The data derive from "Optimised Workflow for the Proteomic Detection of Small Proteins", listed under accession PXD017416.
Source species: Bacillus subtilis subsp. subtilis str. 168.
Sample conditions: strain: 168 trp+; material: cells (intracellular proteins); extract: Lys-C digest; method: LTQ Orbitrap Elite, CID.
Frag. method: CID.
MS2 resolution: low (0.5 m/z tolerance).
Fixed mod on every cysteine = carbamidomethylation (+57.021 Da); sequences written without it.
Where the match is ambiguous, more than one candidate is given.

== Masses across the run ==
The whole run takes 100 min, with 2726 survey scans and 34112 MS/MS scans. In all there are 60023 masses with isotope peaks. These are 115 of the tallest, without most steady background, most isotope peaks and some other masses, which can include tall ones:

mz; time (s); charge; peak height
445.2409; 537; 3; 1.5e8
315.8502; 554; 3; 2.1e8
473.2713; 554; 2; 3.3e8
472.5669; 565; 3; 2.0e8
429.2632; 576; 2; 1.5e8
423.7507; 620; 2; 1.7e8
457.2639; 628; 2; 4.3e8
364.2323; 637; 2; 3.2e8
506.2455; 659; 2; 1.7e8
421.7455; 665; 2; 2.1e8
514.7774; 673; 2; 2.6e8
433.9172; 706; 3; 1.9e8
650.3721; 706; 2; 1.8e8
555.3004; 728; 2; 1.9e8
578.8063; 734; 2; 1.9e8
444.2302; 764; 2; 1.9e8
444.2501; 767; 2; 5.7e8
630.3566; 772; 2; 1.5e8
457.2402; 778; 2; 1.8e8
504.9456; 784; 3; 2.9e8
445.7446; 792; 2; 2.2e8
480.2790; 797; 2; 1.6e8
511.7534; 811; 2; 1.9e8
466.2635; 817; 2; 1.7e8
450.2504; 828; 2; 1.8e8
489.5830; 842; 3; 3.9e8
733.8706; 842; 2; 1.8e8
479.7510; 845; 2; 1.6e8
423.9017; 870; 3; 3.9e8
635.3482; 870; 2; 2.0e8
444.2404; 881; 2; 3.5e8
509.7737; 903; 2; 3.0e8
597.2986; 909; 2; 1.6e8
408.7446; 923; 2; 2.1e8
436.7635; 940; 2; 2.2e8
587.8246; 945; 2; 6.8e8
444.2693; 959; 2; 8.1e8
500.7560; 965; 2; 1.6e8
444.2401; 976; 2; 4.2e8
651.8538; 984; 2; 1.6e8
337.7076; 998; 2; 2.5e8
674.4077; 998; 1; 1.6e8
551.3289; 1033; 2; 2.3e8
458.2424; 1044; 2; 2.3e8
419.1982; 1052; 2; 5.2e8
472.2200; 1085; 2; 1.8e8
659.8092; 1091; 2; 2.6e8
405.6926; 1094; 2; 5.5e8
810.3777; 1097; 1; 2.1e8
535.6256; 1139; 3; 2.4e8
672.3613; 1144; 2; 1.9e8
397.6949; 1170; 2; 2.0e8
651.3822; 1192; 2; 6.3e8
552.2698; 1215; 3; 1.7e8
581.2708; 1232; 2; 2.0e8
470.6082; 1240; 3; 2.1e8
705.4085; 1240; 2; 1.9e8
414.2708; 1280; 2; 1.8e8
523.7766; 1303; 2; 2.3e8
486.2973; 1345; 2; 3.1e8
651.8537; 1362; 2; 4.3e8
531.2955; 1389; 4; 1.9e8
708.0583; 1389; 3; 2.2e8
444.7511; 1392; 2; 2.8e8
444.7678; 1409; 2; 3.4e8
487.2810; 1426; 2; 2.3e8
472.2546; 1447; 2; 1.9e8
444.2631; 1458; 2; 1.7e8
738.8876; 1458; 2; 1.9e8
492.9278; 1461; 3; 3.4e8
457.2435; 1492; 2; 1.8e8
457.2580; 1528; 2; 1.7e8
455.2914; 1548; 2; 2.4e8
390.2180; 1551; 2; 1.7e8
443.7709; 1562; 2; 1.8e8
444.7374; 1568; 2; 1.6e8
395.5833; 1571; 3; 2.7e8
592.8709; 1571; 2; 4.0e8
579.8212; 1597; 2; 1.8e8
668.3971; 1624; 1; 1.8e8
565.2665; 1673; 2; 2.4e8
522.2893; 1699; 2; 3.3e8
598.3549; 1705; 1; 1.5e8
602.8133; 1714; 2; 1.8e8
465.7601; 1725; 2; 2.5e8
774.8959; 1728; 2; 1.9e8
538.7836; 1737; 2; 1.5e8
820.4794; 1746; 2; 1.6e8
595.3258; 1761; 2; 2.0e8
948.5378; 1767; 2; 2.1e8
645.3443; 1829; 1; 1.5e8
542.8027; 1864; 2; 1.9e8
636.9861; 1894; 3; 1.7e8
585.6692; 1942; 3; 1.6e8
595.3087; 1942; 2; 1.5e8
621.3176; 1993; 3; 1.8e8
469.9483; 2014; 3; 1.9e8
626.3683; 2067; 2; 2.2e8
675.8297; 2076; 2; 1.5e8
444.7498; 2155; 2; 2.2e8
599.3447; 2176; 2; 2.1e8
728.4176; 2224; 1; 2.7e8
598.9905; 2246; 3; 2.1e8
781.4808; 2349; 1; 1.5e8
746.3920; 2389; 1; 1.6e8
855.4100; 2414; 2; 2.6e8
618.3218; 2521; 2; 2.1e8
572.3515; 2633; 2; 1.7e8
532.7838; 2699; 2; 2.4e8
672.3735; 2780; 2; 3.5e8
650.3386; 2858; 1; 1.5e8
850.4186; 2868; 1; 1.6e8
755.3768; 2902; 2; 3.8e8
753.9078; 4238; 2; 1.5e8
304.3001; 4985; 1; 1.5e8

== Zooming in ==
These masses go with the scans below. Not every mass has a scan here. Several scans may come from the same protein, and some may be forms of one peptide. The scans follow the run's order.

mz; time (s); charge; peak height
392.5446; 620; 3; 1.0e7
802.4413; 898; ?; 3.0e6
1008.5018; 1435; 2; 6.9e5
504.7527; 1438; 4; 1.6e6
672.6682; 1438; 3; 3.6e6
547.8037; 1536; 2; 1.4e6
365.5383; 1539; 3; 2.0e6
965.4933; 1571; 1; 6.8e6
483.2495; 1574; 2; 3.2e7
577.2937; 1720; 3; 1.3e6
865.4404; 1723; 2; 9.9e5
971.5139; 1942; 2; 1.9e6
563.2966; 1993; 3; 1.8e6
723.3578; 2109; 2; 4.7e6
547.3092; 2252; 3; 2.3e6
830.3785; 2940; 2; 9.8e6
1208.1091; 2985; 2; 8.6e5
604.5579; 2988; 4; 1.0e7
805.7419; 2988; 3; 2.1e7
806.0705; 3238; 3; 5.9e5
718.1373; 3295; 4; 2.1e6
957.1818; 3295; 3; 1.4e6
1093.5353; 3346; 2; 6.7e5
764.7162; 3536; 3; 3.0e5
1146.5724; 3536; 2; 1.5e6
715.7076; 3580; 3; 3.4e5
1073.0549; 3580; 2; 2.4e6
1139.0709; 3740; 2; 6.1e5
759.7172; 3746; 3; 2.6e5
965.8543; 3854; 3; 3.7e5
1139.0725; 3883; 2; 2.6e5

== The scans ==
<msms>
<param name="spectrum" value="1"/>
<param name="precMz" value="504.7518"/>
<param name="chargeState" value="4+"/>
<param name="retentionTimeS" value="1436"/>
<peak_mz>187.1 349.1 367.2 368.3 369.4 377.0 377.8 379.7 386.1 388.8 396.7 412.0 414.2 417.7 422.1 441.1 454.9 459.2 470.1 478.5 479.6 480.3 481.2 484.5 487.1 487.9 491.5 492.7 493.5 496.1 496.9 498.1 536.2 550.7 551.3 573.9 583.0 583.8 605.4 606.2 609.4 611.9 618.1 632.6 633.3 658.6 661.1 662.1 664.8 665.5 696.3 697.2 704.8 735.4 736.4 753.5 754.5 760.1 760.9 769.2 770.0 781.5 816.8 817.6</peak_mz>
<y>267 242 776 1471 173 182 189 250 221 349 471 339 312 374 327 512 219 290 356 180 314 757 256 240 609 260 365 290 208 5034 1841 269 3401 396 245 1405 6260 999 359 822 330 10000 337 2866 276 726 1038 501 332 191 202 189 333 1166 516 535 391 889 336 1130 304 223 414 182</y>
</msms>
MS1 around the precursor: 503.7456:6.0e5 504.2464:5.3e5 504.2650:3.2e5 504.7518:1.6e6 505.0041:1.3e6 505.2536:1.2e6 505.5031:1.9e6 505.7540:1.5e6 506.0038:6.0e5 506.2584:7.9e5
Peptide matches:
1. SREWNRTAYVGSELYGK (confidence 0.98)
From: D-3-phosphoglycerate dehydrogenase (serA, P35136)
Interpreted peaks: 583.0 [b9++], 632.6 [b10++], 573.9 [b9-H2O++], 735.4 [y7-H2O], 769.2 [b13++], 661.1 [b11++], 760.1 [b13-H2O++], 367.2 [y3], 480.3 [y4], 753.5 [y7], 609.4 [y5], 481.2 [y4 iso1], 696.3 [y6]

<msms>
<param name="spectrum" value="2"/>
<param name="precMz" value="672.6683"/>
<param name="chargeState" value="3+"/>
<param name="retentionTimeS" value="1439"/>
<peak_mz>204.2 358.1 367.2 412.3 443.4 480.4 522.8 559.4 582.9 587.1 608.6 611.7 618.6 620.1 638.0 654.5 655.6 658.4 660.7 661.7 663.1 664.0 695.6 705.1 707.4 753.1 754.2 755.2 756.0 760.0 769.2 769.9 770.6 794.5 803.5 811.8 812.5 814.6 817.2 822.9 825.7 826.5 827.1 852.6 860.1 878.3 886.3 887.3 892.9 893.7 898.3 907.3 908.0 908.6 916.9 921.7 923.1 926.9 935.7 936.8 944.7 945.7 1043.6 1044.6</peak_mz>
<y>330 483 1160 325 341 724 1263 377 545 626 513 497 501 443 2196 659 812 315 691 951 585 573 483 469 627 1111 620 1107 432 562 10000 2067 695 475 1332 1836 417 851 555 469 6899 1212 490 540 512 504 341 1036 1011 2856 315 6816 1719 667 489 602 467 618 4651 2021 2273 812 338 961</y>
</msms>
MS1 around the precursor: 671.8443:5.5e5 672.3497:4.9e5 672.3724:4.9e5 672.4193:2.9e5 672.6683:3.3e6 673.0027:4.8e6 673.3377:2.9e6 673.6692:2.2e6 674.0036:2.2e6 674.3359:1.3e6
Same neutral mass as scan 1, in a different charge state and at about the same time. The peaks in common include that scan's b9++, b13++, y3, y4 and y7.
Peptide matches:
1. SREWNRTAYVGSELYGK (confidence 0.99)
From: D-3-phosphoglycerate dehydrogenase (serA, P35136)
Interpreted peaks: 769.2 [b13++], 825.7 [b14++], 907.3 [b15++], 935.7 [b16++], 367.2 [y3], 753.1 [y7], 887.3 [y15++], 480.4 [y4], 754.2 [y7 iso1], 582.9 [b9++], 852.6 [y8], 559.4 [b4], 204.2 [y2]

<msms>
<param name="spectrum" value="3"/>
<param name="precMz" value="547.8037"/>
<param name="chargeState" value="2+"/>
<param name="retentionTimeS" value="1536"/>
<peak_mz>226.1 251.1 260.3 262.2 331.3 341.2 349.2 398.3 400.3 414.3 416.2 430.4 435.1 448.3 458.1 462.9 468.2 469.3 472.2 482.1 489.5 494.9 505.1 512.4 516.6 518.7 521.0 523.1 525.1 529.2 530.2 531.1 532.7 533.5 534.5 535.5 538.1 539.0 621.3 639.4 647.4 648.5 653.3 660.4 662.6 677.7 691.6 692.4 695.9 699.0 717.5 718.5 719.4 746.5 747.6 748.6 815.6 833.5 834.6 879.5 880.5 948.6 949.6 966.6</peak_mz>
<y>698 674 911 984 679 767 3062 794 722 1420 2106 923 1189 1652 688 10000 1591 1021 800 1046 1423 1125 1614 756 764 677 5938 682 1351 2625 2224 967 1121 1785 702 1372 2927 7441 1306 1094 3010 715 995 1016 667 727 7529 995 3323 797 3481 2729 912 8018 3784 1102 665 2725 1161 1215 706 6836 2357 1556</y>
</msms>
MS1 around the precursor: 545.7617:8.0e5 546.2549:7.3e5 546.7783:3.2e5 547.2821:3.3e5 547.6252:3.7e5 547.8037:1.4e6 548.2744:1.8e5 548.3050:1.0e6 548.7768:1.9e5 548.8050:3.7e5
Peptide matches:
1. MFRVLVSDK (confidence 0.99)
From: D-3-phosphoglycerate dehydrogenase (serA, P35136)
Interpreted peaks: 746.5 [b6], 539.0 [prec-H2O++], 948.6 [b8], 747.6 [b6 iso1], 349.2 [y3], 647.4 [b5], 833.5 [b7], 949.6 [b8 iso1], 448.3 [y4], 834.6 [b7 iso1], 660.4 [y6], 262.2 [y2], 648.5 [b5 iso1], 331.3 [y3-H2O], 251.1 [a2], 815.6 [b7-H2O]

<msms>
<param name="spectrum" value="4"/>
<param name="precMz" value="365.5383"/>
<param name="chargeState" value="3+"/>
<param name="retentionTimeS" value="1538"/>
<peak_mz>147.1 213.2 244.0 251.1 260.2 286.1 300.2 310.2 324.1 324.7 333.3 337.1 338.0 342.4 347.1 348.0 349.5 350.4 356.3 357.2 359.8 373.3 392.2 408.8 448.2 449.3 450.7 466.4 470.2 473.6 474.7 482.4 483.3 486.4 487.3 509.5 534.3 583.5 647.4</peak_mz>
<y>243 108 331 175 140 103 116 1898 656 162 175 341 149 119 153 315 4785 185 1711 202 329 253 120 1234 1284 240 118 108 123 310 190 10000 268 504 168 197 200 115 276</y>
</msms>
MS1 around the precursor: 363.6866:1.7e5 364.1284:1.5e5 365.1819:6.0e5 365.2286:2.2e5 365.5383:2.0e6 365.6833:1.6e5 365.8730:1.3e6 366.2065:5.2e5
Peptide matches:
1. MFRVLVSDK (confidence 0.99)
From: D-3-phosphoglycerate dehydrogenase (serA, P35136)
Interpreted peaks: 482.4 [y8++], 448.2 [y4], 324.1 [b5++], 647.4 [b5], 147.1 [y1], 449.3 [y4 iso1], 534.3 [b4]

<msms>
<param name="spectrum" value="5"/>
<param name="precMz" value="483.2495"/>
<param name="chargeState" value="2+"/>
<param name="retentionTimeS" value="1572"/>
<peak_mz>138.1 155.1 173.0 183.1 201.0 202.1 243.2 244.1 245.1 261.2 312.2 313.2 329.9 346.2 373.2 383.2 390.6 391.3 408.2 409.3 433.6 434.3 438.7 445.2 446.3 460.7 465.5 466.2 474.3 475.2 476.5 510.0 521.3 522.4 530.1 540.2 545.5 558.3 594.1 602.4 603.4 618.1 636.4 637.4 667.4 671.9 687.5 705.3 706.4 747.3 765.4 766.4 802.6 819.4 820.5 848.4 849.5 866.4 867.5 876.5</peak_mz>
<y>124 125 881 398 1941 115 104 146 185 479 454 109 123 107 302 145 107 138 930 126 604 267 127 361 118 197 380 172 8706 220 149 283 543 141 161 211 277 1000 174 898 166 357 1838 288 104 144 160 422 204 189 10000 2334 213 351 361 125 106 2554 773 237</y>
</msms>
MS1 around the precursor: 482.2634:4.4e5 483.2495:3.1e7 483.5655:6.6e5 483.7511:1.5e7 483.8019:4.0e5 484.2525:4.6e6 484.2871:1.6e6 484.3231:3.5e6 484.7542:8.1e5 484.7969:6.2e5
Peptide matches:
1. VTEDLFNK (confidence 0.99)
From: D-3-phosphoglycerate dehydrogenase (serA, P35136)
Interpreted peaks: 765.4 [y6], 474.3 [prec-H2O++], 866.4 [y7], 766.4 [y6 iso1], 201.0 [b2], 636.4 [y5], 558.3 [b5], 408.2 [y3], 173.0 [a2], 867.5 [y7 iso1], 433.6 [y7++], 521.3 [y4], 261.2 [y2], 312.2 [b3-H2O], 705.3 [b6], 183.1 [b2-H2O], 445.2 [b4], 819.4 [b7], 637.4 [y5 iso1], 540.2 [b5-H2O], 706.4 [b6 iso1], 522.4 [y4 iso1], 409.3 [y3 iso1], 446.3 [b4 iso1]

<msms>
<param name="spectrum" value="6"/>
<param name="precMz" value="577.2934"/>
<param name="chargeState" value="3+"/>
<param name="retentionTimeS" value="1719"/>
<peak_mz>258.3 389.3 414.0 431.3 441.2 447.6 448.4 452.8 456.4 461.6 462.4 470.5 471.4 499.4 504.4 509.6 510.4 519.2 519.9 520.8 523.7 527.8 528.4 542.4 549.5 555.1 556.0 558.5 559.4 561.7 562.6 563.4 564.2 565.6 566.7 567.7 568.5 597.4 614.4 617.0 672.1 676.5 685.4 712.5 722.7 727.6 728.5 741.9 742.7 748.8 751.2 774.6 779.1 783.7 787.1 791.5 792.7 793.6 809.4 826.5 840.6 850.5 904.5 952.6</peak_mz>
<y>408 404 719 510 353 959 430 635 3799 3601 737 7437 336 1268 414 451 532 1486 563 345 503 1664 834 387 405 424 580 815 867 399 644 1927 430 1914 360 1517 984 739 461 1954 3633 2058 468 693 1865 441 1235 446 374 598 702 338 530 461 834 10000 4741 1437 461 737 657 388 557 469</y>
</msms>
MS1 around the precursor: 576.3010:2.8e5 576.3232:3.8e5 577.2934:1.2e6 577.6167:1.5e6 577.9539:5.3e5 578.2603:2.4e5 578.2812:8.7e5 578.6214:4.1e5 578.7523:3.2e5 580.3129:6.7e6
Peptide matches:
1. GRAGVGVDNIDIDEATK (confidence 0.99)
From: D-3-phosphoglycerate dehydrogenase (serA, P35136)
Interpreted peaks: 791.5 [y7], 470.5 [b10++], 676.5 [y6], 617.0 [y11++], 563.4 [y5], 527.8 [b11++], 567.7 [y10++], 558.5 [y10-H2O++ or y16+++], 597.4 [b7], 826.5 [b9], 414.0 [b9++], 712.5 [b8], 452.8 [y8++], 904.5 [y8], 431.3 [y4-NH3], 564.2 [y5 iso1]

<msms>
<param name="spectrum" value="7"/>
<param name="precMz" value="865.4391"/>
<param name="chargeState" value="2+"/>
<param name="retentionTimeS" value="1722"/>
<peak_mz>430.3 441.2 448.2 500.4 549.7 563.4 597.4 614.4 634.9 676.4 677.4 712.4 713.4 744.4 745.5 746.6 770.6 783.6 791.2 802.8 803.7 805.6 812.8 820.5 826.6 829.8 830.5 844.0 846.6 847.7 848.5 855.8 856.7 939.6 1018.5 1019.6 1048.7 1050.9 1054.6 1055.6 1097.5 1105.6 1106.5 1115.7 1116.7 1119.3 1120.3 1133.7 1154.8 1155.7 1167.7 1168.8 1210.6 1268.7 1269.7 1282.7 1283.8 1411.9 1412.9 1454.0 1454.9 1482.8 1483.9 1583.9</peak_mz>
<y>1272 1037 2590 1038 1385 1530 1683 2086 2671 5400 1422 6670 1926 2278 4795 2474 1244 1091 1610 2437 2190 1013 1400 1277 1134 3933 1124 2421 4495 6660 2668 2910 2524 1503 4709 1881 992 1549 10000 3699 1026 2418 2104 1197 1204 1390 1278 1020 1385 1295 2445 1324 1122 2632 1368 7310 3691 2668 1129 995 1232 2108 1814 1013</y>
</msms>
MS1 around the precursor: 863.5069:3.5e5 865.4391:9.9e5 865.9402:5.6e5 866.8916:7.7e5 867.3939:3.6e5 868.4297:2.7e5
Same neutral mass as scan 6, at another charge and at about the same time. Shared peaks include that scan's b7, b8, b9, y5 and y6.
Peptide matches:
1. GRAGVGVDNIDIDEATK (confidence 0.99)
From: D-3-phosphoglycerate dehydrogenase (serA, P35136)
Interpreted peaks: 1054.6 [b11], 1282.7 [b13], 712.4 [b8], 676.4 [y6], 1018.5 [y9], 1055.6 [b11 iso1], 1283.8 [b13 iso1], 1411.9 [b14], 448.2 [y4], 1167.7 [b12], 1482.8 [b15], 713.4 [b8 iso1], 1019.6 [y9 iso1], 1483.9 [b15 iso1], 597.4 [b7], 563.4 [y5], 939.6 [b10], 677.4 [y6 iso1], 1168.8 [b12 iso1], 430.3 [y4-H2O], 826.6 [b9], 1412.9 [b14 iso1], 441.2 [b5], 1133.7 [y10], 1583.9 [b16]

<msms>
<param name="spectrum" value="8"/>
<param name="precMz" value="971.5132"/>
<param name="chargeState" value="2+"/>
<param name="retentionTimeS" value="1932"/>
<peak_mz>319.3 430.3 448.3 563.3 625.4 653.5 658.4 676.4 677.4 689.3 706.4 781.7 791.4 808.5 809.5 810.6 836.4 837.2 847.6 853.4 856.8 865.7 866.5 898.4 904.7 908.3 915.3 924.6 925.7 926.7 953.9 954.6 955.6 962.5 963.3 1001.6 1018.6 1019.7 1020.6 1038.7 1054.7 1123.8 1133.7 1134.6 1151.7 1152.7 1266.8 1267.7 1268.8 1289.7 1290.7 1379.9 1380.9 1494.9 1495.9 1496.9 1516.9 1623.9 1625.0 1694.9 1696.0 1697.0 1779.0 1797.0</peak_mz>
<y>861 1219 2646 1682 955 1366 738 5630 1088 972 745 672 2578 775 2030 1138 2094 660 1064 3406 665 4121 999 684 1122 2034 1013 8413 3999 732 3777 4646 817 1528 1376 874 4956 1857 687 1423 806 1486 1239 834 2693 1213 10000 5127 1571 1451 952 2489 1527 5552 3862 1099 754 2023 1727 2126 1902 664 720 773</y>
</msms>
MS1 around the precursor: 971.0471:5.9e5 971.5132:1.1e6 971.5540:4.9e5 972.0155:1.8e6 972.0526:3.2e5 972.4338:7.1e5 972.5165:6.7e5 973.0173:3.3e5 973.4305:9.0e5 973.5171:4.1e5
Relative to scan 7, this peptide measures about 212.15 Da heavier. Shared peaks include that scan's y4, y5, y6 and y9. Shifted by that mass: that scan's b5 to 653.5 (b7 here), b7 to 809.5 (b9 here), b8 to 924.6 (b10 here), b9 to 1038.7 (b11 here), b10 to 1151.7 (b12 here).
Peptide matches:
1. IVGRAGVGVDNIDIDEATK (confidence 0.99)
From: D-3-phosphoglycerate dehydrogenase (serA, P35136)
Interpreted peaks: 1266.8 [b13], 924.6 [b10], 676.4 [y6], 1494.9 [b15], 1267.7 [b13 iso1], 1018.6 [y9], 865.7 [y17++], 925.7 [b10 iso1], 1495.9 [b15 iso1], 1151.7 [b12], 448.3 [y4], 791.4 [y7], 1379.9 [b14], 1694.9 [b17], 809.5 [b9], 1623.9 [b16], 1696.0 [b17 iso1], 1019.7 [y9 iso1], 1625.0 [b16 iso1], 563.3 [y5], 962.5 [prec-H2O++], 1380.9 [b14 iso1], 1289.7 [y12], 1038.7 [b11], 653.5 [b7], 1133.7 [y10 or b12-H2O], 430.3 [y4-H2O], 1152.7 [b12 iso1], 810.6 [b9 iso1], 904.7 [y8], 677.4 [y6 iso1], 915.3 [y18++], 1290.7 [y12 iso1], 1001.6 [y9-NH3], 319.3 [y3], 1516.9 [y15], 658.4 [y6-H2O], 1779.0 [b18-NH3], 898.4 [b18++], 781.7 [a9], 856.8 [y17-H2O++]

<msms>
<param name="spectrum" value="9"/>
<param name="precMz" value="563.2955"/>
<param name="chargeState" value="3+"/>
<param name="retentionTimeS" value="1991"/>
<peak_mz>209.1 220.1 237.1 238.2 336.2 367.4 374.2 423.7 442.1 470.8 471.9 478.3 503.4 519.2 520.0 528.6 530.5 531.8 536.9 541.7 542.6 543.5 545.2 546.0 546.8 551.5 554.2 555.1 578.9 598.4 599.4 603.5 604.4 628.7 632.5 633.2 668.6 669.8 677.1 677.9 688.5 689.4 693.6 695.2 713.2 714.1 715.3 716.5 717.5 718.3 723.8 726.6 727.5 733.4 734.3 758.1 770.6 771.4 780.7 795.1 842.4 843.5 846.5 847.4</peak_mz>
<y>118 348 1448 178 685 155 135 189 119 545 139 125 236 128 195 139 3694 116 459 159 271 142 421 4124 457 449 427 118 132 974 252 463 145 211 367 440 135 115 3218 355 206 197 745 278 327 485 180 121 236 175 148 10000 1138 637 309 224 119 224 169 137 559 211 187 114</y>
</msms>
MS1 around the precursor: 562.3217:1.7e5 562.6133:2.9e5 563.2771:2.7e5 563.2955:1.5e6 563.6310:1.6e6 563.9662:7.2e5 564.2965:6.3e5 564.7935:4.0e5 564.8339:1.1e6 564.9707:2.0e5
Peptide matches:
1. VHVFDPFLTEERAK (confidence 0.99)
From: D-3-phosphoglycerate dehydrogenase (serA, P35136)
Interpreted peaks: 726.6 [y12++], 546.0 [y9++], 530.5 [y13+++], 677.1 [y11++], 237.1 [b2], 598.4 [b5], 336.2 [b3], 733.4 [y6], 842.4 [b7], 603.5 [y10++], 632.5 [y5], 734.3 [y6 iso1], 599.4 [b5 iso1], 503.4 [y4], 771.4 [b13++], 843.5 [b7 iso1]

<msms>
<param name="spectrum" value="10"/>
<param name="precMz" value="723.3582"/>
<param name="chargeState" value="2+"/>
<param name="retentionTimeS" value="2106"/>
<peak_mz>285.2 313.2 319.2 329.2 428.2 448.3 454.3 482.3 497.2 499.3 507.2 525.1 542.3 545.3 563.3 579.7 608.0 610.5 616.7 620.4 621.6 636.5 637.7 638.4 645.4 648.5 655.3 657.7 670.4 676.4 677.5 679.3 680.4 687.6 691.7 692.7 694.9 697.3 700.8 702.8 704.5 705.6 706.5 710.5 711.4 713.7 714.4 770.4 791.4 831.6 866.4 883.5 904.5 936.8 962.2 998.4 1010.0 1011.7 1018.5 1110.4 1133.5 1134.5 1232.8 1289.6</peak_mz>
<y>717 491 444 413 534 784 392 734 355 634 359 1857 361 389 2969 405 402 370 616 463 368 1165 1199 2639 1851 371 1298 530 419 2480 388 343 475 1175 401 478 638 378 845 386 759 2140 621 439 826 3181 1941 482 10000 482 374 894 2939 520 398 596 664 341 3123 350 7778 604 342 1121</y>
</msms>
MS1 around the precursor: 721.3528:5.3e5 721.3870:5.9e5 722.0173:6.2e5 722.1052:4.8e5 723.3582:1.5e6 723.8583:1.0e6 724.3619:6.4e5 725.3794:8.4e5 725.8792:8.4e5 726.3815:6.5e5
Relative to scan 6, this peptide measures about 284.16 Da lighter. Shared peaks include that scan's y5, y6, y7 and y8. Moved by the same mass: that scan's b7 to 313.2 (b4 here), b8 to 428.2 (b5 here), b9 to 542.3 (b6 here).
Peptide matches:
1. GVGVDNIDIDEATK (confidence 0.99)
From: D-3-phosphoglycerate dehydrogenase (serA, P35136)
Interpreted peaks: 791.4 [y7], 1133.5 [y10], 1018.5 [y9], 563.3 [y5], 904.5 [y8], 638.4 [b7-NH3], 676.4 [y6], 714.4 [prec-H2O++], 525.1 [b6-NH3], 645.4 [y12++], 655.3 [b7], 636.5 [y12-H2O++], 1289.6 [y12], 883.5 [b9], 448.3 [y4], 285.2 [a4], 694.9 [y13++], 1134.5 [y10 iso1], 998.4 [b10], 428.2 [b5], 313.2 [b4], 770.4 [b8], 319.2 [y3], 545.3 [y5-H2O], 677.5 [y6 iso1], 866.4 [b9-NH3], 542.3 [b6], 1110.4 [b11-NH3], 1232.8 [y11]

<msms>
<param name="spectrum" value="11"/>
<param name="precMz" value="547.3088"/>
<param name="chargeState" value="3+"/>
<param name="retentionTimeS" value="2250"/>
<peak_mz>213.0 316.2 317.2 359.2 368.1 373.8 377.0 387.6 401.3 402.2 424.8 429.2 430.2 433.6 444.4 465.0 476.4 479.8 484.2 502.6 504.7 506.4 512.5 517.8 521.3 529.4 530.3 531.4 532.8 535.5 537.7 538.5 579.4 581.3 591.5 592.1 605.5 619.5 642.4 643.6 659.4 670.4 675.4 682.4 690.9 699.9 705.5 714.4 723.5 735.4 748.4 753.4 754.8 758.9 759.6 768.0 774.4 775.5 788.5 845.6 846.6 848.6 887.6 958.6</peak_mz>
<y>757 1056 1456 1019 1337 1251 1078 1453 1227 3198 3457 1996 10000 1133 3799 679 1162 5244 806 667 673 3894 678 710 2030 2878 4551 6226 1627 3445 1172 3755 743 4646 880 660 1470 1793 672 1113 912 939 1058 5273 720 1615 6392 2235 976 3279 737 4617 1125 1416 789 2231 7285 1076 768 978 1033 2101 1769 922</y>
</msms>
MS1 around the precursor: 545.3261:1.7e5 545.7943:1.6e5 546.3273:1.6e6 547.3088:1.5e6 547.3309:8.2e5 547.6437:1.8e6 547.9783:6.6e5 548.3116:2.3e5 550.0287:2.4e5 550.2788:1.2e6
Peptide matches:
1. LVDHPLVIATPHLGAS (confidence 0.99)
From: D-3-phosphoglycerate dehydrogenase (serA, P35136)
Interpreted peaks: 774.4 [b7], 682.4 [y7], 479.8 [b9++], 581.3 [y6], 753.4 [y8], 530.3 [b10++], 444.4 [b8++], 714.4 [y14++], 768.0 [b15++], 521.3 [b10-H2O++], 887.6 [b8], 758.9 [b15-H2O++], 433.6 [y9++], 377.0 [y8++], 775.5 [b7 iso1], 675.4 [b6], 723.5 [b14-H2O++], 958.6 [b9], 484.2 [y5], 213.0 [b2]

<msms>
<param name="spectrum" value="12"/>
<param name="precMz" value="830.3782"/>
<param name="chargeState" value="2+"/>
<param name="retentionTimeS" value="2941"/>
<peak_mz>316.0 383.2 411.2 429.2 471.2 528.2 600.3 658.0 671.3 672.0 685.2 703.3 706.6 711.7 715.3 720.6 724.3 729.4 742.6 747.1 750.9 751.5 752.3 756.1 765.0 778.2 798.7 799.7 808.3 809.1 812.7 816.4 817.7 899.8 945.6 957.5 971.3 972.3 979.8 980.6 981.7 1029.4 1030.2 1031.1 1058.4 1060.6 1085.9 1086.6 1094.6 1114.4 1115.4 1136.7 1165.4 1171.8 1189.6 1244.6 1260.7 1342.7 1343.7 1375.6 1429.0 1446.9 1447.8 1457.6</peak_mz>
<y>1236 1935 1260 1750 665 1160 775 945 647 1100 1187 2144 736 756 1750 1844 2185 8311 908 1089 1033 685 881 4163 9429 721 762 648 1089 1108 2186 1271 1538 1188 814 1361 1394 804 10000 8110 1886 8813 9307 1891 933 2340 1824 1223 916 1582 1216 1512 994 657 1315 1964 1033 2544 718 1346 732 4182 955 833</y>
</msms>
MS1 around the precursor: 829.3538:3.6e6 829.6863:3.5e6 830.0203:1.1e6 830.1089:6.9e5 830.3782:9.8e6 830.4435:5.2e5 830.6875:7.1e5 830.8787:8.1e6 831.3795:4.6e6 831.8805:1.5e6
Peptide matches:
1. NVADAEDELHTFDAL (confidence 0.99)
From: D-3-phosphoglycerate dehydrogenase (serA, P35136)
Interpreted peaks: 765.0 [b14++], 729.4 [b13++], 1446.9 [y13], 1342.7 [b12], 1060.6 [y9], 703.3 [y6], 383.2 [b4-NH3], 715.3 [b7], 957.5 [b9], 1375.6 [y12], 1189.6 [y10], 816.4 [y7], 672.0 [b12++], 1260.7 [y11], 1447.8 [y13 iso1], 1094.6 [b10], 1457.6 [b13], 945.6 [y8], 600.3 [b6], 798.7 [y7-H2O], 1343.7 [b12 iso1], 471.2 [b5], 1171.8 [y10-H2O]

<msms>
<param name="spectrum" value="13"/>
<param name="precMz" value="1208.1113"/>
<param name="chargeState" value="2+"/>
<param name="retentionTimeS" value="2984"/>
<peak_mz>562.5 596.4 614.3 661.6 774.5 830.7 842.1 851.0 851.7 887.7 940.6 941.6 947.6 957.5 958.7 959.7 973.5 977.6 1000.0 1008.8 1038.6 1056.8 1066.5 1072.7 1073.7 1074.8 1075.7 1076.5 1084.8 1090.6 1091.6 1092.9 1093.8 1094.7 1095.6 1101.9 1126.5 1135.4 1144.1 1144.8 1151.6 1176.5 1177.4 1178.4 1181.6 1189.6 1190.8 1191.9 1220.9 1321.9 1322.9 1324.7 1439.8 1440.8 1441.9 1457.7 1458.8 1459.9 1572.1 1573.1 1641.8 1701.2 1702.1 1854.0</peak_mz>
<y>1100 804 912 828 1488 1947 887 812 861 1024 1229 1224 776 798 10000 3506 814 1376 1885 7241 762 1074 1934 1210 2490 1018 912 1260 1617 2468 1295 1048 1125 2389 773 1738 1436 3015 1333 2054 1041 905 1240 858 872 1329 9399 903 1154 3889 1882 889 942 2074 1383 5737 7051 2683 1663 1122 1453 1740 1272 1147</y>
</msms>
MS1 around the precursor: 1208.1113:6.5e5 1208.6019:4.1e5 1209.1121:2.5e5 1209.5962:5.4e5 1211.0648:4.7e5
Relative to scan 12, the neutral mass is about 755.47 Da heavier. Recurring here: scan 12's b9, b10 and b13. Shifted by that mass: that scan's y6 to 1458.8 (y13 here), y7 to 1572.1 (y14 here), y8 to 1701.2 (y15 here).
Peptide matches:
1. NVADAEDELHTFDALLVRSATK (confidence 0.99)
From: D-3-phosphoglycerate dehydrogenase (serA, P35136)
Interpreted peaks: 958.7 [y9], 1008.8 [y18++], 1458.8 [y13], 1457.7 [b13], 1321.9 [y12], 959.7 [y9 iso1], 1135.4 [b21++], 1459.9 [y13 iso1], 1073.7 [y10], 1094.7 [b10], 1066.5 [a10], 1322.9 [y12 iso1], 1701.2 [y15], 1101.9 [y20++], 1572.1 [y14], 1084.8 [b20++], 774.5 [y7], 1641.8 [b15], 1702.1 [y15 iso1], 1076.5 [b10-H2O], 940.6 [b9-NH3 or y9-H2O], 1220.9 [y11], 1854.0 [b17], 1573.1 [y14 iso1], 562.5 [y5], 887.7 [y8], 1074.8 [y10 iso1], 1439.8 [b13-H2O], 1324.7 [b12-H2O], 661.6 [y6 or y12++], 851.0 [y15++], 957.5 [b9], 1095.6 [b10 iso1]

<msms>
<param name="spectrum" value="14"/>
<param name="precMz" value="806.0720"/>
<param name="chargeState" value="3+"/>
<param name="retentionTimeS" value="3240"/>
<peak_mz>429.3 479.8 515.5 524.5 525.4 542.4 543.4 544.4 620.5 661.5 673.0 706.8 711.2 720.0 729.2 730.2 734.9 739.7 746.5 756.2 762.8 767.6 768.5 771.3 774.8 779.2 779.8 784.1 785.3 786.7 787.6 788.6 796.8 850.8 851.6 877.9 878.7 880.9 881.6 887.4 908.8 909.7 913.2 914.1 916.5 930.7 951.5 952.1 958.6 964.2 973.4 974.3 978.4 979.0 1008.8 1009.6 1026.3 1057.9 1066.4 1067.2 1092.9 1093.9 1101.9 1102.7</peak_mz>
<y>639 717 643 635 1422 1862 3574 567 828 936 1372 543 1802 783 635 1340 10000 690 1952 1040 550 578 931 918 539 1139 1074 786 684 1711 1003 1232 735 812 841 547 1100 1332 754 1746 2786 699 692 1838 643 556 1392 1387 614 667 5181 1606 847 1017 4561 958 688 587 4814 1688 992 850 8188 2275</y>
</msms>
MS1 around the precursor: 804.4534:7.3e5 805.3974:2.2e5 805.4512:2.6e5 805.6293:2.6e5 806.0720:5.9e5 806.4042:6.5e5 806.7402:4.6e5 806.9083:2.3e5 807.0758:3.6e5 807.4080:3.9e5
Peptide matches:
1. N(deam)VADAEDELHTFDALLVRSATK (confidence 0.15)
2. NVADAEDELHTFDALLVRSATK isolated at M+1 (confidence 0.15)
3. another sequence or form (confidence 0.70)
Either deamidation, or the instrument picked a heavier isotope.
From: D-3-phosphoglycerate dehydrogenase (serA, P35136), if the peptide is right
Interpreted peaks, taking the likeliest candidate: 734.9 [y20+++], 1101.9 [y20++], 973.4 [y17++], 1066.4 [y19++], 1008.8 [y18++], 908.8 [y16++], 711.2 [y19+++], 786.7 [y14++], 730.2 [y13++ or b13++], 878.7 [b16++], 661.5 [y6 or y12++]

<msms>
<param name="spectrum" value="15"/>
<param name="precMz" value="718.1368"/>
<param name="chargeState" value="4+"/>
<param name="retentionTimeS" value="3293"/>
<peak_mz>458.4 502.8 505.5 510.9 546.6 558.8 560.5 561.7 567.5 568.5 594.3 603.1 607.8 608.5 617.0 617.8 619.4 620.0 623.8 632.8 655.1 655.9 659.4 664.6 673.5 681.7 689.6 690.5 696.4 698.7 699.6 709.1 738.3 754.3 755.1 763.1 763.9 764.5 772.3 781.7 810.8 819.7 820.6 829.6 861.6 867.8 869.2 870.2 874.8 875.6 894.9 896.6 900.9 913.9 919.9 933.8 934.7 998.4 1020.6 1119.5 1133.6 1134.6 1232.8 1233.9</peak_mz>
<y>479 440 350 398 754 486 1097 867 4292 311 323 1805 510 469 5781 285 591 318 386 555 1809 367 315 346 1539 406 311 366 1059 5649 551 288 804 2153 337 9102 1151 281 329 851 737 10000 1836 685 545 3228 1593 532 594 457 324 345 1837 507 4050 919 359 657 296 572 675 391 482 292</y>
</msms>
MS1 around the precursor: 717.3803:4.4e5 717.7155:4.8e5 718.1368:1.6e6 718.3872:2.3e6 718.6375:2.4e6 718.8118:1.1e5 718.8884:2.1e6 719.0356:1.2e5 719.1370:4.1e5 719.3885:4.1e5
Peptide matches:
1. IGVNSRTFEEVLESADIITVHTPLTK (confidence 0.99)
From: D-3-phosphoglycerate dehydrogenase (serA, P35136)
Interpreted peaks: 819.7 [y15++], 763.1 [y14++], 617.0 [b11++], 698.7 [y13++], 567.5 [b10++], 919.9 [y25+++], 867.8 [y23+++], 754.3 [y14-H2O++ or y14-NH3++], 900.9 [y24+++], 655.1 [y12++], 869.2 [y16++], 673.5 [b12++], 696.4 [y6], 933.8 [y17++], 561.7 [y10++], 781.7 [b14++], 738.3 [b13++], 1133.6 [b10], 1232.8 [b11], 458.4 [y4], 1134.6 [b10 iso1], 896.6 [y8], 1233.9 [b11 iso1]

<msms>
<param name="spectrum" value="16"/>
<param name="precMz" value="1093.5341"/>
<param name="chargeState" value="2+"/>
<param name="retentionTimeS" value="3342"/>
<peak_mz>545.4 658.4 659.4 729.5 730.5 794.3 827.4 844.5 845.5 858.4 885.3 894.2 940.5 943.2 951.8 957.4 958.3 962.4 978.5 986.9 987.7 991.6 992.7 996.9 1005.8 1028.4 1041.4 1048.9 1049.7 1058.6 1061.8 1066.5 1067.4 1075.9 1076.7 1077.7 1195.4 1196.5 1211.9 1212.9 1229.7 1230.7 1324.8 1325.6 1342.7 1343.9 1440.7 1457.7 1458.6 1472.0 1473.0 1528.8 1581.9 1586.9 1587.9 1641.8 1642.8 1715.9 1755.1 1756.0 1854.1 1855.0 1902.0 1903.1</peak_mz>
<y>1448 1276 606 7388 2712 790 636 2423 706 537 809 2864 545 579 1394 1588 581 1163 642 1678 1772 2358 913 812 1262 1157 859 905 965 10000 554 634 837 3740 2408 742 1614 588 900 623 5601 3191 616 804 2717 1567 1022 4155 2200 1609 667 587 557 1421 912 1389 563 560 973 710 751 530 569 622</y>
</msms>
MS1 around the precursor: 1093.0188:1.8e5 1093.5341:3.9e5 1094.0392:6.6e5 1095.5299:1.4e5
Relative to scan 13, this peptide measures about 229.15 Da lighter. The peaks in common include scan 13's b9, b13, b15 and b17. Shifted by that mass: that scan's y7 to 545.4 (y5 here), y8 to 658.4 (y6 here), y9 to 729.5 (y7 here), y10 to 844.5 (y8 here), y11 to 991.6 (y9 here).
Peptide matches:
1. NVADAEDELHTFDALLVRSA (confidence 0.99)
From: D-3-phosphoglycerate dehydrogenase (serA, P35136)
Interpreted peaks: 729.5 [y7], 1229.7 [y11], 1457.7 [b13], 1230.7 [y11 iso1], 894.2 [y16++], 1342.7 [y12], 730.5 [y7 iso1], 844.5 [y8], 991.6 [y9], 1458.6 [b13 iso1], 986.9 [y18++], 1195.4 [b11], 1472.0 [y13], 957.4 [b9], 1343.9 [y12 iso1], 545.4 [y5], 1586.9 [y14], 951.8 [y17++], 1641.8 [b15], 658.4 [y6], 1005.8 [b18++], 1440.7 [b13-NH3], 992.7 [y9 iso1], 1587.9 [y14 iso1], 1325.6 [b12-NH3], 1854.1 [b17], 845.5 [y8 iso1], 1473.0 [y13 iso1], 1066.5 [a10], 1903.1 [y17 iso1], 659.4 [y6 iso1], 1196.5 [b11 iso1], 1528.8 [b14], 958.3 [b9 iso1], 1902.0 [y17], 1642.8 [b15 iso1], 1715.9 [y15], 940.5 [b9-NH3], 858.4 [y15++], 1855.0 [b17 iso1]

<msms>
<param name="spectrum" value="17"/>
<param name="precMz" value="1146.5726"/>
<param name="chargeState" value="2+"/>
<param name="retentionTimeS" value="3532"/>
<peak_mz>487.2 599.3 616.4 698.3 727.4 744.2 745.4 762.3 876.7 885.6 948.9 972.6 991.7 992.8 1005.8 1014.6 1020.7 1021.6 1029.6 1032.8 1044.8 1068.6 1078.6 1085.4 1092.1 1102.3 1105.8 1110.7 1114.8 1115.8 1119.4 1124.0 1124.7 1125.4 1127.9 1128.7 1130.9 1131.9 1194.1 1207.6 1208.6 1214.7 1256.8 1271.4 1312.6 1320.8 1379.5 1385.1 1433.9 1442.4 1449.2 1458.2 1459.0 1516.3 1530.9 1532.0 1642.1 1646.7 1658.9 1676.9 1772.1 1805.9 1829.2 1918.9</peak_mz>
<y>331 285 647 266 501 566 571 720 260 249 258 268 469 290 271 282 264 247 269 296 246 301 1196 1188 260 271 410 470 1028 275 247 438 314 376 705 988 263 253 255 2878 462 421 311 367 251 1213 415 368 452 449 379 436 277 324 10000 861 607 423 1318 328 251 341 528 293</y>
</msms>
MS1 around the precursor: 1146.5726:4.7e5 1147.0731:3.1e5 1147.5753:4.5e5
Peptide matches:
1. M(ox)SNDGLQPLIESDFIEIVQK (confidence 0.99)
From: D-3-phosphoglycerate dehydrogenase (serA, P35136)
Interpreted peaks: 1530.9 [y13], 1207.6 [y10], 1658.9 [y14], 1320.8 [y11], 1078.6 [y9], 1085.4 [b10], 1532.0 [y13 iso1], 762.3 [b7], 1642.1 [y14-NH3], 745.4 [b7-NH3], 1829.2 [y16], 991.7 [y8], 1208.6 [y10 iso1], 1433.9 [y12], 1214.7 [b11], 1805.9 [b16], 487.2 [y4], 1676.9 [b15], 1068.6 [b10-NH3], 1918.9 [b17], 992.8 [y8 iso1], 599.3 [y5-NH3], 1029.6 [y18++], 876.7 [y7], 1772.1 [y15]

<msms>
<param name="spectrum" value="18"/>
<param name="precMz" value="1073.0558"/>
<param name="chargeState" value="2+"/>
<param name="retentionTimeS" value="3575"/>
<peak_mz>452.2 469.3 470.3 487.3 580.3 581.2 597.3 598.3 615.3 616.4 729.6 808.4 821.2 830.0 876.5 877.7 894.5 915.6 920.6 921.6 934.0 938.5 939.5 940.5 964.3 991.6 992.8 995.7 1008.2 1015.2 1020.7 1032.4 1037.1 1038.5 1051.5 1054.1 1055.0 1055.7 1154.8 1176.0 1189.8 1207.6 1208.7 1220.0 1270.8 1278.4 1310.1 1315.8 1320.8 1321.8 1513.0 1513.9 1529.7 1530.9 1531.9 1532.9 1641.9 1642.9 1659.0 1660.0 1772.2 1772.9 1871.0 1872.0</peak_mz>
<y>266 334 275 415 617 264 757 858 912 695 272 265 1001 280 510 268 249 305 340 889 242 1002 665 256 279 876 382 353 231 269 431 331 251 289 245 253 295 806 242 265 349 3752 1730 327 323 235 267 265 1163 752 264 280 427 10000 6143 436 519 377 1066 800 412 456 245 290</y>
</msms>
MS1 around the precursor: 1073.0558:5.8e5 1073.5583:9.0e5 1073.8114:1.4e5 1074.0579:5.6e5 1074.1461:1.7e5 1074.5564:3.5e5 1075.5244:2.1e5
Relative to scan 17, this peptide measures about 147.03 Da lighter. The peaks in common include that scan's y7, y8, y10, y11, y13, y14 and y15. Shifted by that mass: scan 17's b7 to 615.3 (b6 here), b10 to 938.5 (b9 here), b15 to 1529.7 (b14 here).
Peptide matches:
1. SNDGLQPLIESDFIEIVQK (confidence 0.99)
From: D-3-phosphoglycerate dehydrogenase (serA, P35136)
Interpreted peaks: 1530.9 [y13], 1531.9 [y13 iso1], 1207.6 [y10], 1208.7 [y10 iso1], 1320.8 [y11], 1659.0 [y14], 938.5 [b9], 821.2 [y14-H2O++], 615.3 [b6], 921.6 [b9-NH3], 991.6 [y8], 598.3 [b6-NH3], 1660.0 [y14 iso1], 597.3 [b6-H2O], 1321.8 [y11 iso1], 616.4 [y5], 939.5 [b9 iso1], 876.5 [y7], 1529.7 [b14], 1772.2 [y15], 992.8 [y8 iso1], 1189.8 [y10-H2O], 920.6 [b9-H2O], 469.3 [b5-H2O], 1872.0 [b17 iso1], 830.0 [y14++], 1513.9 [y13-NH3], 729.6 [y6], 808.4 [b8-NH3], 1871.0 [b17]

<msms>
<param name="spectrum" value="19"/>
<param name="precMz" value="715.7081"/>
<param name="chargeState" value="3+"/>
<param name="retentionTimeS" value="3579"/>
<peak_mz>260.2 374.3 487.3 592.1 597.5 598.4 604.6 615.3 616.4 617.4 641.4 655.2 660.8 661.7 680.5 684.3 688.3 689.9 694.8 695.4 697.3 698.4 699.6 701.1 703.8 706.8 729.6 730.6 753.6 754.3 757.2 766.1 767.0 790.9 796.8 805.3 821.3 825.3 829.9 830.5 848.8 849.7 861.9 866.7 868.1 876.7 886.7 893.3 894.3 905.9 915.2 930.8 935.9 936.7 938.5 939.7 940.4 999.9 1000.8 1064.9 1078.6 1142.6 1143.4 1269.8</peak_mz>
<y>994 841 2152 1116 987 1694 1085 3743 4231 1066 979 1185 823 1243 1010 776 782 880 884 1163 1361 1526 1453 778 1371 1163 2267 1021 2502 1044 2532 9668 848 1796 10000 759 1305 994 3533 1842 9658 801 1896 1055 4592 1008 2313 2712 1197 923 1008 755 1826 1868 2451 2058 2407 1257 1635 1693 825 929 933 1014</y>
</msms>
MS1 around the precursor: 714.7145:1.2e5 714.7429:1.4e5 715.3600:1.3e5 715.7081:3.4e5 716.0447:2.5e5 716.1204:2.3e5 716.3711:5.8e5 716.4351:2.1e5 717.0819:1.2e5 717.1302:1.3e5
Same neutral mass as scan 18, at another charge and at about the same time. Recurring here: that scan's b6, b9, y5, y6 and y7.
Peptide matches:
1. SNDGLQPLIESDFIEIVQK (confidence 0.99)
From: D-3-phosphoglycerate dehydrogenase (serA, P35136)
Interpreted peaks: 766.1 [y13++], 616.4 [y5], 615.3 [b6], 829.9 [b15++ or y14++], 938.5 [b9], 886.7 [y15++ or b16++], 729.6 [y6], 487.3 [y4 or b5], 935.9 [b17++], 598.4 [y5-H2O or b6-NH3], 999.9 [b18++], 695.4 [b7-NH3], 604.6 [y10++], 617.4 [y5 iso1], 730.6 [y6 iso1], 1269.8 [b12], 876.7 [y7], 915.2 [y16++], 825.3 [b8], 374.3 [y3], 1078.6 [y9], 660.8 [y11++], 684.3 [a7]

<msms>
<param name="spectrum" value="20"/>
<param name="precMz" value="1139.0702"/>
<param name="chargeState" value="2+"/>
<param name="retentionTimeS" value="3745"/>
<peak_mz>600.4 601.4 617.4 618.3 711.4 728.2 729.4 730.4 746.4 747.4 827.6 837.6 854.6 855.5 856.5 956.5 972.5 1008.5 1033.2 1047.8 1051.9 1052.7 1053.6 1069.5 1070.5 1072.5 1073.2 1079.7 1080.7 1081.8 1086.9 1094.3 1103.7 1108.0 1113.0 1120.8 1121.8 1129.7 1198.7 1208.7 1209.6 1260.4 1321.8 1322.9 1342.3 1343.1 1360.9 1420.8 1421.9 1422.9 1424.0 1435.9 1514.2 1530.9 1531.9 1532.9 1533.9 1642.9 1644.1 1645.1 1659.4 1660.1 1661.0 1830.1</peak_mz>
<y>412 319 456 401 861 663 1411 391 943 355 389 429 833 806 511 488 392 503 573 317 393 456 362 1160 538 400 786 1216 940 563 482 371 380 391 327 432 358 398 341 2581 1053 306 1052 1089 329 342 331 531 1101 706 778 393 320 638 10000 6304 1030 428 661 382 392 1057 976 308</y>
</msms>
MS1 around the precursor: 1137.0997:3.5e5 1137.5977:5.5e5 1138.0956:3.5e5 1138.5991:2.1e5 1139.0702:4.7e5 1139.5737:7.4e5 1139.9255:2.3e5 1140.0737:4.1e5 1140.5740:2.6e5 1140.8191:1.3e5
Peptide matches:
1. MSNDGLQPLIESDFIEIVQ(deam)K (confidence 0.85)
2. another sequence or form (confidence 0.15)
From: D-3-phosphoglycerate dehydrogenase (serA, P35136)
Interpreted peaks: 1531.9 [y13], 1532.9 [y13 iso1], 1208.7 [y10], 729.4 [b7-NH3], 1079.7 [y9], 1069.5 [b10], 1322.9 [y11 iso1], 1660.1 [y14], 1209.6 [y10 iso1], 1321.8 [y11], 1661.0 [y14 iso1], 746.4 [b7], 1080.7 [y9 iso1], 1070.5 [b10 iso1], 956.5 [b9], 617.4 [y5], 1052.7 [b10-NH3], 618.3 [b6], 1053.6 [b10-NH3 iso1], 747.4 [b7 iso1], 1198.7 [b11], 1830.1 [y16]

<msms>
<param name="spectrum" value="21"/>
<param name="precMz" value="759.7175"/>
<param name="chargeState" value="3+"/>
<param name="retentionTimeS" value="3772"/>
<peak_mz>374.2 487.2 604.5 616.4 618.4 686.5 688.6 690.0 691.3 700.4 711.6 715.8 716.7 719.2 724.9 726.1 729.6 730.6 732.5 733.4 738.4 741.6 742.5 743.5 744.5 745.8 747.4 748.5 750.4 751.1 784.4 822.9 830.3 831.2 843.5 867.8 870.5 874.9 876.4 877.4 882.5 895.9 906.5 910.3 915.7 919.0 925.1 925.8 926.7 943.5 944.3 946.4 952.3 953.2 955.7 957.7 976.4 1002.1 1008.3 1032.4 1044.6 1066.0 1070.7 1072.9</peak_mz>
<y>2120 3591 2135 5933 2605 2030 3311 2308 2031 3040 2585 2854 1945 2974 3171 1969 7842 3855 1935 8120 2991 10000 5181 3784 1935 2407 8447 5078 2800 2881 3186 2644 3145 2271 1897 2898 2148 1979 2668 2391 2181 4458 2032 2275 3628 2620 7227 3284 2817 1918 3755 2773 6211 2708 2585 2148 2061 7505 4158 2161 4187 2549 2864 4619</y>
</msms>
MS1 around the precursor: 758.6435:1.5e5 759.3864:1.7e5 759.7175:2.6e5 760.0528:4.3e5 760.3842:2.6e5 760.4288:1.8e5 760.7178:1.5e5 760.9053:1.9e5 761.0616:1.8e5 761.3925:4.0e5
Compared with scan 19, this peptide measures about 132.03 Da heavier. Recurring here: scan 19's y3, y5, y6 and y10++. Shifted by that mass, divided by the ion's charge: that scan's b6 to 747.4 (b7 here), b8 to 957.7 (b9 here), b9 to 1070.7 (b10 here), b17++ to 1002.1 (b18++ here), b18++ to 1066.0 (b19++ here).
Peptide matches:
1. MSNDGLQ(deam)PLIESDFIEIVQK (confidence 0.85)
2. MSN(deam)DGLQPLIESDFIEIVQK (confidence 0.10)
These differ only in where the modification sits.
From: D-3-phosphoglycerate dehydrogenase (serA, P35136)
Interpreted peaks, taking the likeliest candidate: 747.4 [b7], 729.6 [y6], 1002.1 [b18++], 616.4 [y5], 748.5 [b7 iso1], 895.9 [b16++], 730.6 [y6 iso1], 915.7 [y16++], 487.2 [y4 or b5-H2O], 1070.7 [b10], 618.4 [b6], 711.6 [y6-H2O], 1066.0 [b19++], 957.7 [b9], 604.5 [y10++], 374.2 [y3]

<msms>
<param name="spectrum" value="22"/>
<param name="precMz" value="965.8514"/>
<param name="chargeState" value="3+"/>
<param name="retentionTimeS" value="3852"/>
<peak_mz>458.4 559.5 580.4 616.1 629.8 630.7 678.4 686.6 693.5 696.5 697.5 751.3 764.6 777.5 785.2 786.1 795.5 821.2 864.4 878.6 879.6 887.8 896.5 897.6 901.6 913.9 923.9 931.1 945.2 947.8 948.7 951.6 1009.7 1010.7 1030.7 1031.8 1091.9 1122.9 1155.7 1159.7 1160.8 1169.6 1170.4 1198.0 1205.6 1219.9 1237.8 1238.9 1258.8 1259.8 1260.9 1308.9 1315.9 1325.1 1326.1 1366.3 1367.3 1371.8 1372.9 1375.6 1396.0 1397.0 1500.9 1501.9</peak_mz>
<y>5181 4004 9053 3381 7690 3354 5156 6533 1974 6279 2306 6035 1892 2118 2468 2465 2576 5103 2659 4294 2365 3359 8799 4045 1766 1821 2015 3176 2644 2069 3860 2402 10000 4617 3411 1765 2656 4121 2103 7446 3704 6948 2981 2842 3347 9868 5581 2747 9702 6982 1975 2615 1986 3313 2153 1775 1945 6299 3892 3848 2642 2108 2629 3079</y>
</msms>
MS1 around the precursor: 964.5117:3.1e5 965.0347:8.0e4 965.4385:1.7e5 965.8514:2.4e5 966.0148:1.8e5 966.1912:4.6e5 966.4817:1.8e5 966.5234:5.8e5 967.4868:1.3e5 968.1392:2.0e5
Against scan 15, this peptide measures about 26.01 Da heavier. Shared peaks include that scan's y4, y6 and y8. Moved by the same mass, divided by the ion's charge: that scan's b10 to 1159.7, b11 to 1258.8, b12++ to 686.6, b13++ to 751.3.
Peptide matches:
1. (+26)-IGVNSRTFEEVLESADIITVHTPLTK (confidence 0.75)
2. another sequence or form (confidence 0.25)
From: D-3-phosphoglycerate dehydrogenase (serA, P35136), if the peptide is right
Interpreted peaks: 1009.7 [y9], 1219.9 [b22++], 1258.8 [b11], 896.5 [y8], 1159.7 [b10], 1259.8 [b11 iso1], 1169.6 [b21++], 686.6 [b12++], 1371.8 [b12], 696.5 [y6], 751.3 [b13++], 1237.8 [y11], 458.4 [y4], 1010.7 [y9 iso1], 1122.9 [y10], 897.6 [y8 iso1], 559.5 [y5], 1372.9 [b12 iso1], 1375.6 [b25++], 1160.8 [b10 iso1], 1030.7 [b9], 887.8 [b16++], 1325.1 [b24++], 1501.9 [b13 iso1], 1238.9 [y11 iso1], 1091.9 [b20-H2O++], 1396.0 [y13], 1500.9 [b13], 1308.9 [y12], 795.5 [y7], 697.5 [y6 iso1], 777.5 [y7-H2O], 1397.0 [y13 iso1], 1315.9 [b24-H2O++], 1366.3 [b25-H2O++], 901.6 [b8], 1031.8 [b9 iso1]

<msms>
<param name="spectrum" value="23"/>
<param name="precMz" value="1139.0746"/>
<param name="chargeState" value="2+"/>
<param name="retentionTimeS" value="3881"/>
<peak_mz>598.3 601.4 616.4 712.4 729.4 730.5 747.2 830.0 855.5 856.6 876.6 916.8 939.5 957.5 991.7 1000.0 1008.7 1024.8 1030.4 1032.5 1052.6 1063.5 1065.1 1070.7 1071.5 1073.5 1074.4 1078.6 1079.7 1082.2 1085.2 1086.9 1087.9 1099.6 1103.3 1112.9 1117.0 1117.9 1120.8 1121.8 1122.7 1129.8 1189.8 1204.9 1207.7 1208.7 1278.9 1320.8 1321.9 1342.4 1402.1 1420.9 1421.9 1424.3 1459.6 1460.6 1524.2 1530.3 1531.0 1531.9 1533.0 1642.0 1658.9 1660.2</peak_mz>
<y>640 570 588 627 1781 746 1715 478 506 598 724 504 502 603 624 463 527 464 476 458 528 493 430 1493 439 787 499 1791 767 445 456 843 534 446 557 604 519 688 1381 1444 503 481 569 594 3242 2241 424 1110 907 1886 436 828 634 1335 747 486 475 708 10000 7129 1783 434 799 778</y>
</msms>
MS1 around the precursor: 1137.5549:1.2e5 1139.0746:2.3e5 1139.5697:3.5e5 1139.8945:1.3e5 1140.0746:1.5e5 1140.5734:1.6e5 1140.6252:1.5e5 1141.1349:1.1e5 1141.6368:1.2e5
Same neutral mass as scan 21, in a different charge state, but 2 min later. A modification may sit on another residue here, which would move the fragments between the two sites. Shared peaks include scan 21's b7, b9, b10 and y5.
Peptide matches:
1. MSN(deam)DGLQPLIESDFIEIVQK (confidence 0.90)
From: D-3-phosphoglycerate dehydrogenase (serA, P35136)
Interpreted peaks: 1531.0 [y13], 1531.9 [y13 iso1], 1207.7 [y10], 1208.7 [y10 iso1], 1078.6 [y9], 729.4 [y6 or b7-H2O], 747.2 [b7], 1070.7 [b10], 1320.8 [y11], 1321.9 [y11 iso1], 1658.9 [y14], 1079.7 [y9 iso1], 876.6 [y7], 598.3 [y5-H2O], 712.4 [y6-NH3], 991.7 [y8], 957.5 [b9], 616.4 [y5], 601.4 [b6-H2O], 1189.8 [y10-H2O], 1052.6 [b10-H2O], 939.5 [b9-H2O], 830.0 [y14++], 1071.5 [b10 iso1]

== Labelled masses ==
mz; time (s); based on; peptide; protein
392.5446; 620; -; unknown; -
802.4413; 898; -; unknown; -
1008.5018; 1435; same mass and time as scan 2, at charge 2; SREWNRTAYVGSELYGK; serA
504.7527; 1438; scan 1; SREWNRTAYVGSELYGK; serA
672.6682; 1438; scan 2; SREWNRTAYVGSELYGK; serA
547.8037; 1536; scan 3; MFRVLVSDK; serA
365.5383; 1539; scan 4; MFRVLVSDK; serA
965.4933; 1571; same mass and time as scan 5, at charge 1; VTEDLFNK; serA
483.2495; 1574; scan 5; VTEDLFNK; serA
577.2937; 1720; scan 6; GRAGVGVDNIDIDEATK; serA
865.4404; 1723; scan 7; GRAGVGVDNIDIDEATK; serA
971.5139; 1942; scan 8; IVGRAGVGVDNIDIDEATK; serA
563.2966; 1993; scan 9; VHVFDPFLTEERAK; serA
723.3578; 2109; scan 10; GVGVDNIDIDEATK; serA
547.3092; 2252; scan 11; LVDHPLVIATPHLGAS; serA
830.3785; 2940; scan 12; NVADAEDELHTFDAL; serA
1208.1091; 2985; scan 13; NVADAEDELHTFDALLVRSATK; serA
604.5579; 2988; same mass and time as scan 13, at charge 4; NVADAEDELHTFDALLVRSATK; serA
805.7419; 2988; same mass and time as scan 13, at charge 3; NVADAEDELHTFDALLVRSATK; serA
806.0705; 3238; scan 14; N(deam)VADAEDELHTFDALLVRSATK (only a guess); serA, if the peptide is right
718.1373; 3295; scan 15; IGVNSRTFEEVLESADIITVHTPLTK; serA
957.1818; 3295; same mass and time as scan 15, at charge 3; IGVNSRTFEEVLESADIITVHTPLTK; serA
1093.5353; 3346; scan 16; NVADAEDELHTFDALLVRSA; serA
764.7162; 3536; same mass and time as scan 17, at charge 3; M(ox)SNDGLQPLIESDFIEIVQK; serA
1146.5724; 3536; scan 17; M(ox)SNDGLQPLIESDFIEIVQK; serA
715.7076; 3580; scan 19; SNDGLQPLIESDFIEIVQK; serA
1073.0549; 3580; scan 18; SNDGLQPLIESDFIEIVQK; serA
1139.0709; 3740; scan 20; MSNDGLQPLIESDFIEIVQ(deam)K; serA
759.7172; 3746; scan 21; MSNDGLQ(deam)PLIESDFIEIVQK (site uncertain); serA
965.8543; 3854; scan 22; (+26)-IGVNSRTFEEVLESADIITVHTPLTK (uncertain); serA, if the peptide is right
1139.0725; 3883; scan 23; MSN(deam)DGLQPLIESDFIEIVQK; serA

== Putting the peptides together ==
- Scans 1, 2, 3, 4, 5, 6, 7, 8, 9, 10, 11, 12, 13, 15, 16, 17, 18, 19, 20, 21 and 23: 14 peptides of D-3-phosphoglycerate dehydrogenase (serA, P35136). These scans cover residues 1-59, 65-83, 123-139, 164-177, 179-204 and 265-280 of its 525 residues. Scans 14 and 22 may belong here too.